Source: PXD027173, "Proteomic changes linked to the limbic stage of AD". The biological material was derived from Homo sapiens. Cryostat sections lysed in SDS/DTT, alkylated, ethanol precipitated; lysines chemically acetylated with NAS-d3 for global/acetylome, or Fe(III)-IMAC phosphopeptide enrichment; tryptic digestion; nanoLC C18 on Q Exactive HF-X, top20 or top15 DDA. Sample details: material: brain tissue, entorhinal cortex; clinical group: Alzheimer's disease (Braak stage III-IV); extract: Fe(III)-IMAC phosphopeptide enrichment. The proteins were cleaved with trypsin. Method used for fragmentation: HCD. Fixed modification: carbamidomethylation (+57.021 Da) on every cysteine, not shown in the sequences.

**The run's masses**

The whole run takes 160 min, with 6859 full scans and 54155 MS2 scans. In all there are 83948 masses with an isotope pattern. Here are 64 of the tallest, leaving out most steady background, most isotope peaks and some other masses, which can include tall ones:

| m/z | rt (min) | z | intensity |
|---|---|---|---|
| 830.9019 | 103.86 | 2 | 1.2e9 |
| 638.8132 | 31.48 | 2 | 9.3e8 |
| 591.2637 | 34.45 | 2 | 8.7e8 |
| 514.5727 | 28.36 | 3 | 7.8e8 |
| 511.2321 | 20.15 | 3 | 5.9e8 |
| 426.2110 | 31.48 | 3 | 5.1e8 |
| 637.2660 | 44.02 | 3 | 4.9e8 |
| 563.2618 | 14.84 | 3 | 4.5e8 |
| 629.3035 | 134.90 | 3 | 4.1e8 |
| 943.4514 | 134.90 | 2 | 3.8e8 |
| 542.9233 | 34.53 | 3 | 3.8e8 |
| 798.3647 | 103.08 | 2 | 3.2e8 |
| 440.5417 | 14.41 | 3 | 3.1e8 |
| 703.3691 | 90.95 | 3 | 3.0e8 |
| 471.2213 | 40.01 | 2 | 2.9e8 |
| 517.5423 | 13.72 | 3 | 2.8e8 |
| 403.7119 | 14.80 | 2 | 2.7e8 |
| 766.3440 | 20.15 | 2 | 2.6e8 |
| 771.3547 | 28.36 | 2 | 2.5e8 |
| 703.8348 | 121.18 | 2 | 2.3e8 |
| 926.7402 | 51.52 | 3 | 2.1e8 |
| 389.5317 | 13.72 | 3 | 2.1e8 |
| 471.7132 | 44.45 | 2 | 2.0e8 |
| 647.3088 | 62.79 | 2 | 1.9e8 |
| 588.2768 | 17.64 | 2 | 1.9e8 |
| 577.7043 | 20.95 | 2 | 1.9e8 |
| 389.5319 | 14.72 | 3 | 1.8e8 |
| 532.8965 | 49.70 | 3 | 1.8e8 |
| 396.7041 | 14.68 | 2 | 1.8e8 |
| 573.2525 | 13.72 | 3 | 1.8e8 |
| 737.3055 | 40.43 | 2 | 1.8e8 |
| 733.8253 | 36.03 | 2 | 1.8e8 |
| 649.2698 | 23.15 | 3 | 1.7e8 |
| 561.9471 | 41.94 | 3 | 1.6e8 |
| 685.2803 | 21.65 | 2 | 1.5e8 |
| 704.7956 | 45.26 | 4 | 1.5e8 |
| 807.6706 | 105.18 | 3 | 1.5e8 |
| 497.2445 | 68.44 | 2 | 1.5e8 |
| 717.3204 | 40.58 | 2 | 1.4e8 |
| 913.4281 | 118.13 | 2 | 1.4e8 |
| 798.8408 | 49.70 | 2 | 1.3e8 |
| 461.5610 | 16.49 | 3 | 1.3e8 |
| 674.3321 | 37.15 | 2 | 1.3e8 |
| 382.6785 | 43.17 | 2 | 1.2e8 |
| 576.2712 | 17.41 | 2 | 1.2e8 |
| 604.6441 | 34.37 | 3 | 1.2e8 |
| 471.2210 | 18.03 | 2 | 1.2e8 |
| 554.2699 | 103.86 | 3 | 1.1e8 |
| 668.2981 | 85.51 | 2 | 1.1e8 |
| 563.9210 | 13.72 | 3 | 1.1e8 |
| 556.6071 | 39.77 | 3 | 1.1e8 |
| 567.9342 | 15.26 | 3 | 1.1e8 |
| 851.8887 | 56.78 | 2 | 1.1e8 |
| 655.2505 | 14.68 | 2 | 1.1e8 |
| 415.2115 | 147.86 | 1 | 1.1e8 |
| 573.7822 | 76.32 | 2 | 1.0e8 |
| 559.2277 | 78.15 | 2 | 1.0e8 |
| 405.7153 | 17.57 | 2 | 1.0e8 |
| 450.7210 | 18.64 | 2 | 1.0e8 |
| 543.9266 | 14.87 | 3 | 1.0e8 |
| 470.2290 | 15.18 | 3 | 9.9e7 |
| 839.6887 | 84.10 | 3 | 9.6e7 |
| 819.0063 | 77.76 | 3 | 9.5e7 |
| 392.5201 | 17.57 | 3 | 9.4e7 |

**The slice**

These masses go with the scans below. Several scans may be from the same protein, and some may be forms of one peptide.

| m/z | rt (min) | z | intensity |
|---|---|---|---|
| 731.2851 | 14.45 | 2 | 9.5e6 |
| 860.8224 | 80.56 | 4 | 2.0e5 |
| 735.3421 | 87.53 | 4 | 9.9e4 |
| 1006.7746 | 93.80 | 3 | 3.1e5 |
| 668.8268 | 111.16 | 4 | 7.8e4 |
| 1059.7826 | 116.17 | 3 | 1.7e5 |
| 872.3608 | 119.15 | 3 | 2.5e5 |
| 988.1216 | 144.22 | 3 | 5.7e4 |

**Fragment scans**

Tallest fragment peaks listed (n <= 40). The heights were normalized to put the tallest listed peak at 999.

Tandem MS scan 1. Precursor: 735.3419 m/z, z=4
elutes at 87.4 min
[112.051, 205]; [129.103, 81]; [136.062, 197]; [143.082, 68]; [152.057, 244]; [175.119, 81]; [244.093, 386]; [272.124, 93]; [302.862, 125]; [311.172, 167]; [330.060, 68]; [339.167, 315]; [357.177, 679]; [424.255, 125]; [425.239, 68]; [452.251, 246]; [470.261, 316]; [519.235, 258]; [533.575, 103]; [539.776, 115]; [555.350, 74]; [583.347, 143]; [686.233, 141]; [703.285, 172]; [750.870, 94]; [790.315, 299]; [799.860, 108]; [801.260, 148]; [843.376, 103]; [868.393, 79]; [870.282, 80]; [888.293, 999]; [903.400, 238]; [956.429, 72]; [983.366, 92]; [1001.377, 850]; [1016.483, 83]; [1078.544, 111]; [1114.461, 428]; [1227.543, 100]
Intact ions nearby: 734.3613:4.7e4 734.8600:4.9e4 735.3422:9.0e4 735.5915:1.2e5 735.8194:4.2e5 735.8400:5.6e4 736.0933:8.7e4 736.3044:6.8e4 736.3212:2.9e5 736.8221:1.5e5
What it could be:
* TSADAQEPASPVVSPQQS[Phospho]PPTSPHTWR 60%
From: RalBP1-associated Eps domain-containing protein 1 (REPS1, Q96D71), if the peptide is right
Peak assignments:
m/z 175.119: y1
m/z 533.575: y13 3+
m/z 539.776: y9 2+
m/z 703.285: b7
m/z 750.870: y13-H3PO4 2+
m/z 799.860: y13 2+
m/z 843.376: y14 2+
m/z 1078.544: y9

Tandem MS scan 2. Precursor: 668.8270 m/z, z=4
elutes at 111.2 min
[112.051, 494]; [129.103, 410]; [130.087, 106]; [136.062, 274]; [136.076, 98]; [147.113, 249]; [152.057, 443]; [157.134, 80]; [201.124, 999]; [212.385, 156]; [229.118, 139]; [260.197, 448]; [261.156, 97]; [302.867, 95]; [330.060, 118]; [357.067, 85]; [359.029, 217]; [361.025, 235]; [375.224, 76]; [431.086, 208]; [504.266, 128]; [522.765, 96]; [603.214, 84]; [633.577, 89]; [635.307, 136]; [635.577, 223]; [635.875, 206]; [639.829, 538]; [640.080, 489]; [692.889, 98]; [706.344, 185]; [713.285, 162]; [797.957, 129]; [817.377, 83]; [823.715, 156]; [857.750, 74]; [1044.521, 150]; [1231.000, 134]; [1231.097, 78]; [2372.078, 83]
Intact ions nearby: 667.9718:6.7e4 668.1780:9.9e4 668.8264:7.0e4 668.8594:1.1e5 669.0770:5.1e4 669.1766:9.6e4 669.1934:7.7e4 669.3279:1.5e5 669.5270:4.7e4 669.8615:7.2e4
What it could be:
* TGSDHTNPTS[Phospho]PLLVKPSDLLEENK 80%
* TGSDHTNPT[Phospho]SPLLVKPSDLLEENK 10%
Too few site-determining ions to place the modification firmly.
From: RalBP1-associated Eps domain-containing protein 1 (REPS1, Q96D71)
Peak assignments, taking the likeliest candidate:
m/z 129.103: y1-H2O
m/z 130.087: y1-NH3
m/z 147.113: y1
m/z 261.156: y2
m/z 522.765: y9 2+
m/z 692.889: y12 2+
m/z 713.285: b7
m/z 797.957: y14 2+
m/z 857.750: y23 3+
m/z 1044.521: y9

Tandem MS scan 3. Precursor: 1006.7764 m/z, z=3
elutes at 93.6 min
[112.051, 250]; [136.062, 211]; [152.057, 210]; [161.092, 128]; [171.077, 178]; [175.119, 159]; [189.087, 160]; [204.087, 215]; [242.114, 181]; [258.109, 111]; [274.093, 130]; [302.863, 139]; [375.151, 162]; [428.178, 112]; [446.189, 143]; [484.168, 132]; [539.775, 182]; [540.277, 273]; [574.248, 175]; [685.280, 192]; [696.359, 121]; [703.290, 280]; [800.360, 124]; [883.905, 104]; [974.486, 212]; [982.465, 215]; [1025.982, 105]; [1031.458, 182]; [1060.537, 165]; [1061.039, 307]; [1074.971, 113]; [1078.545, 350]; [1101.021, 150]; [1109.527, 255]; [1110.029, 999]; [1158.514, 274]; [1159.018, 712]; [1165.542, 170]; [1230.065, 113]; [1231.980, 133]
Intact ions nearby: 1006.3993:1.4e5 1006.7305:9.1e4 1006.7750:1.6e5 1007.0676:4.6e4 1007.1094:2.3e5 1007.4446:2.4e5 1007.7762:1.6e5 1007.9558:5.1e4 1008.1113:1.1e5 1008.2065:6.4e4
What it could be:
* TSADAQEPASPVVS[Phospho]PQQS[Phospho]PPTSPHTWR 80%
From: RalBP1-associated Eps domain-containing protein 1 (REPS1, Q96D71), if the peptide is right
Peak assignments:
m/z 161.092: a2
m/z 171.077: b2-H2O
m/z 175.119: y1
m/z 189.087: b2
m/z 242.114: b3-H2O
m/z 258.109: internal QE
m/z 375.151: b4
m/z 428.178: b5-H2O
m/z 446.189: b5
m/z 539.775: y9 2+
m/z 574.248: b6
m/z 685.280: b7-H2O
m/z 696.359: y5
m/z 703.290: b7
m/z 883.905: y15-H3PO4 2+
m/z 1060.537: y9-H2O
m/z 1078.545: y9
m/z 1109.527: y20-H3PO4 2+
m/z 1158.514: y20 2+
m/z 1159.018: y20 2+ iso1

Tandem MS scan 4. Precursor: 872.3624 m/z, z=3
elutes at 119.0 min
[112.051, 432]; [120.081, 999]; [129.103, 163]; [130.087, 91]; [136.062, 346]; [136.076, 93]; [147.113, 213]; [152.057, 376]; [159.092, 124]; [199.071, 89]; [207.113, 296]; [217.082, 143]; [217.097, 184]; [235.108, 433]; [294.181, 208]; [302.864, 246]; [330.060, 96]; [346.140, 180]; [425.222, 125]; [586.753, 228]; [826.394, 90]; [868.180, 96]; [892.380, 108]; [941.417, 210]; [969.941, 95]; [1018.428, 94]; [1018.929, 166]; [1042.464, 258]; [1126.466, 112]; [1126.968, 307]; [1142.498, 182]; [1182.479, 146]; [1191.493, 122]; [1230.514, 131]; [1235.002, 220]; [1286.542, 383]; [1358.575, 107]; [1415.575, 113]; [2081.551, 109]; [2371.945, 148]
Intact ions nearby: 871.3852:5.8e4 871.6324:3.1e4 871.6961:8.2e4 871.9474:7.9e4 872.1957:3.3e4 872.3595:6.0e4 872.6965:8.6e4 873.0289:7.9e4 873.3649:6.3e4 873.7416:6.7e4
What it could be:
* FSESESRS[Phospho]PLEDETDNTWMFK 80%
* FSESES[Phospho]RSPLEDETDNTWMFK 15%
Too few site-determining ions to place the modification firmly.
From: Uncharacterized protein KIAA1671 (KIAA1671, Q9BY89)
Peak assignments, taking the likeliest candidate:
m/z 120.081: F immonium
m/z 129.103: y1-H2O
m/z 130.087: y1-NH3
m/z 147.113: y1
m/z 159.092: W immonium
m/z 199.071: internal SE-H2O
m/z 207.113: a2
m/z 217.082: internal SE
m/z 217.097: b2-H2O
m/z 235.108: b2
m/z 294.181: y2
m/z 346.140: b3-H2O
m/z 425.222: y3
m/z 826.394: y6
m/z 892.380: b8-H3PO4
m/z 941.417: y7
m/z 1018.428: y16 2+
m/z 1018.929: y16 2+ iso1
m/z 1042.464: y8
m/z 1126.466: y18 2+
m/z 1182.479: b10-H2O
m/z 1286.542: y10
m/z 1415.575: y11

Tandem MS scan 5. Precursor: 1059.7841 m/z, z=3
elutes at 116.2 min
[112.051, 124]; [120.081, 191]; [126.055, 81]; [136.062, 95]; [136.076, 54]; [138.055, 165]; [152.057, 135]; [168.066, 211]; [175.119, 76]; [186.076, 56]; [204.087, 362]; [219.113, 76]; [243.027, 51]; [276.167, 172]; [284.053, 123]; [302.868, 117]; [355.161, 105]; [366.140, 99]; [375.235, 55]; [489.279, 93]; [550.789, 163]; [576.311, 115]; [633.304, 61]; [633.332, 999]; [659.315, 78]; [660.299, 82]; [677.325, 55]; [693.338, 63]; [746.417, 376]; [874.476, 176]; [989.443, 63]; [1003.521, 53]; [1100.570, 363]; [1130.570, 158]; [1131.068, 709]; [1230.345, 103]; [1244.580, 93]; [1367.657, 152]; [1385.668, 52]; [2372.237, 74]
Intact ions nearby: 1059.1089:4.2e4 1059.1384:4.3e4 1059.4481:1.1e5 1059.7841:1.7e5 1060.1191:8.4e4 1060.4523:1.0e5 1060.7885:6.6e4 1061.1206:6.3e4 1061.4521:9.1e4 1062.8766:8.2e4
What it could be:
* FASGNTVADGYSSSDSFTS[Phospho]DPEQIGSNVTR picked at isotope +1 65%
* FASGNTVADGYSSSDSFT[Phospho]SDPEQIGSNVTR picked at isotope +1 25%
Too few site-determining ions to place the modification firmly.
From: RalBP1-associated Eps domain-containing protein 1 (REPS1, Q96D71)
Peak assignments, taking the likeliest candidate:
m/z 120.081: F immonium
m/z 136.076: Y immonium
m/z 175.119: y1
m/z 219.113: b2
m/z 276.167: y2
m/z 355.161: internal PEQ
m/z 375.235: y3
m/z 489.279: y4
m/z 550.789: y10 2+
m/z 576.311: y5
m/z 633.332: y6
m/z 659.315: b7-H2O
m/z 660.299: b7-NH3
m/z 677.325: b7
m/z 693.338: y13-H3PO4 2+
m/z 746.417: y7
m/z 874.476: y8
m/z 1003.521: y9
m/z 1100.570: y10
m/z 1385.668: y13-H3PO4

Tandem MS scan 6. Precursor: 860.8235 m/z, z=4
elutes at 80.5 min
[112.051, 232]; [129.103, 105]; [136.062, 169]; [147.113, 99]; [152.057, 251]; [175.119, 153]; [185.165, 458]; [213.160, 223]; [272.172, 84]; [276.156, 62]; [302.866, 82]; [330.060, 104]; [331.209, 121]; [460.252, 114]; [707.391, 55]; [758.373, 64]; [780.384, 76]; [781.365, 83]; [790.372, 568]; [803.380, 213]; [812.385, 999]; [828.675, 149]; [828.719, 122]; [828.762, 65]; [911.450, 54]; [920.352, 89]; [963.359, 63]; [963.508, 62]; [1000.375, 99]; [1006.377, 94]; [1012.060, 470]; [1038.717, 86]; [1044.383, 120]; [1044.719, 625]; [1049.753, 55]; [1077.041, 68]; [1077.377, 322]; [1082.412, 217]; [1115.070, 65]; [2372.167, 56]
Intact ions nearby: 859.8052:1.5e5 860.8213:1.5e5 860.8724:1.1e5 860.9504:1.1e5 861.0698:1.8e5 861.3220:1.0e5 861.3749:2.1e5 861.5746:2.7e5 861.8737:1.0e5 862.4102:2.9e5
What it could be:
* VLDEEGS[Phospho]EREFDEDSDEKEEEEDT[Phospho]YEK 20%
* VLDEEGSEREFDEDS[Phospho]DEKEEEEDT[Phospho]YEK 15%
* VLDEEGS[Phospho]EREFDEDS[Phospho]DEKEEEEDTYEK 15%
Too few site-determining ions to place the modification firmly.
From: 17S U2 SnRNP complex component HTATSF1 (HTATSF1, O43719), if the peptide is right
Peak assignments, taking the likeliest candidate:
m/z 129.103: y1-H2O
m/z 147.113: y1
m/z 185.165: a2
m/z 213.160: b2
m/z 276.156: y2

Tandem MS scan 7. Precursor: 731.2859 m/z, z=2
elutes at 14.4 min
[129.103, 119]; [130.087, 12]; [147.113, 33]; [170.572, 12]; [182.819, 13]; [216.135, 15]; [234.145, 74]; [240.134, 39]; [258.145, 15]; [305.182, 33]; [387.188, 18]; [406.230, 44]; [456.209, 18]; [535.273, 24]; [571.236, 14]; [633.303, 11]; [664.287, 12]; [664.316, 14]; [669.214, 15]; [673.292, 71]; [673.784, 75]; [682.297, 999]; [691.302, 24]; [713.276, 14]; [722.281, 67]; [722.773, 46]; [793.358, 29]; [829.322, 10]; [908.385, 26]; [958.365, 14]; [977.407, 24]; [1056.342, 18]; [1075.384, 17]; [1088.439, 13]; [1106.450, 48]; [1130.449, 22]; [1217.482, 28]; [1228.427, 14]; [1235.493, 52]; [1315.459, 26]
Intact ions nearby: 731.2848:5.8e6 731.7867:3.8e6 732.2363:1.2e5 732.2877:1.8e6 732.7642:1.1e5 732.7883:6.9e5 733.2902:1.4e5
What it could be:
* KEES[Phospho]DEEETASK 99%
From: Uncharacterized protein KIAA1671 (KIAA1671, Q9BY89)
Peak assignments:
m/z 129.103: y1-H2O
m/z 130.087: y1-NH3
m/z 147.113: y1
m/z 216.135: y2-H2O
m/z 234.145: y2
m/z 240.134: b2-H2O
m/z 258.145: b2
m/z 305.182: y3
m/z 387.188: b3
m/z 406.230: y4
m/z 456.209: b4-H3PO4
m/z 535.273: y5
m/z 571.236: b5-H3PO4
m/z 664.316: y6
m/z 669.214: b5
m/z 682.297: p-H3PO4 2+
m/z 722.281: p-H2O 2+
m/z 722.773: p-NH3 2+
m/z 793.358: y7
m/z 829.322: b7-H3PO4
m/z 908.385: y8
m/z 958.365: b8-H3PO4
m/z 977.407: y9-H3PO4
m/z 1056.342: b8
m/z 1075.384: y9
m/z 1106.450: y10-H3PO4
m/z 1130.449: b10-H3PO4
m/z 1217.482: b11-H3PO4
m/z 1228.427: b10
m/z 1235.493: y11-H3PO4
m/z 1315.459: b11

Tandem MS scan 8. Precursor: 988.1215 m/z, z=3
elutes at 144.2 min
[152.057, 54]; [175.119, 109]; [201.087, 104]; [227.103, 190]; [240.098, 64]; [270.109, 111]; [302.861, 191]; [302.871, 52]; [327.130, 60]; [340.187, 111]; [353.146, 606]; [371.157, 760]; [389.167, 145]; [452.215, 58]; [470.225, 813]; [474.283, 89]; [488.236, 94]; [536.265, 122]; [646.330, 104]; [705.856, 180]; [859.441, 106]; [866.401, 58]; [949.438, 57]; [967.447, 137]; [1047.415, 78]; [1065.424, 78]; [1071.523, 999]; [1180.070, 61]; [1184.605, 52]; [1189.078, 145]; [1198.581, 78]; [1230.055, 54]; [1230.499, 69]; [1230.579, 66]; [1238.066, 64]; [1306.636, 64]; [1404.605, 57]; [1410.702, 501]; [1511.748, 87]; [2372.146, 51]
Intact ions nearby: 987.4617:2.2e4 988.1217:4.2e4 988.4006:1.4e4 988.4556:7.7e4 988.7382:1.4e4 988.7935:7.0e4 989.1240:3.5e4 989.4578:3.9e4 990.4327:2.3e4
What it could be:
* [Acetyl]-ASSTVPVS[Phospho]AAGSANETPEIPDNVGDWLR 50%
* [Acetyl]-ASSTVPVSAAGS[Phospho]ANETPEIPDNVGDWLR 35%
* [Acetyl]-ASSTVPVSAAGSANET[Phospho]PEIPDNVGDWLR 5%
Too few site-determining ions to place the modification firmly.
From: Mitochondrial import receptor subunit TOM6 homolog (TOMM6, Q96B49)
Peak assignments, taking the likeliest candidate:
m/z 175.119: y1
m/z 201.087: b2
m/z 227.103: internal PE
m/z 270.109: b3-H2O
m/z 327.130: internal PDN
m/z 340.187: internal PEI
m/z 371.157: b4-H2O
m/z 389.167: b4
m/z 470.225: b5-H2O
m/z 474.283: y3
m/z 488.236: b5
m/z 536.265: y9 2+
m/z 646.330: y5
m/z 705.856: y12 2+
m/z 859.441: y7
m/z 1071.523: y9
m/z 1184.605: y10
m/z 1189.078: y23-H3PO4 2+
m/z 1238.066: y23 2+
m/z 1410.702: y12
m/z 1511.748: y13

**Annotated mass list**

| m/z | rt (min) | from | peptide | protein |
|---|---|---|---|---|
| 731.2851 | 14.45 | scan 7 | KEES[Phospho]DEEETASK | KIAA1671 |
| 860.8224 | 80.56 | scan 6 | VLDEEGS[Phospho]EREFDEDSDEKEEEEDT[Phospho]YEK (only a guess) | HTATSF1, if the peptide is right |
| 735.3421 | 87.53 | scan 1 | TSADAQEPASPVVSPQQS[Phospho]PPTSPHTWR (uncertain) | REPS1, if the peptide is right |
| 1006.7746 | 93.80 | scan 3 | TSADAQEPASPVVS[Phospho]PQQS[Phospho]PPTSPHTWR (uncertain) | REPS1, if the peptide is right |
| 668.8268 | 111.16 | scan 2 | TGSDHTNPTS[Phospho]PLLVKPSDLLEENK (site uncertain) | REPS1 |
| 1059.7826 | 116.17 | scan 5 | FASGNTVADGYSSSDSFTS[Phospho]DPEQIGSNVTR picked at isotope +1 (site uncertain) | REPS1 |
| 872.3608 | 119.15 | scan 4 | FSESESRS[Phospho]PLEDETDNTWMFK (site uncertain) | KIAA1671 |
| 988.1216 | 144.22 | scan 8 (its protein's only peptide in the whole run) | [Acetyl]-ASSTVPVS[Phospho]AAGSANETPEIPDNVGDWLR (site uncertain) | TOMM6 (rests on one peptide) |

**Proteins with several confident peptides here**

- Scans 2 and 5: 2 peptides of RalBP1-associated Eps domain-containing protein 1 (REPS1, Q96D71). These scans cover residues 473-496 and 503-532 of its 796 residues. Scans 1 and 3 may belong here too.
- Scans 4 and 7: 2 peptides of Uncharacterized protein KIAA1671 (KIAA1671, Q9BY89). These scans cover residues 1668-1688 and 1698-1709 of its 1806 residues.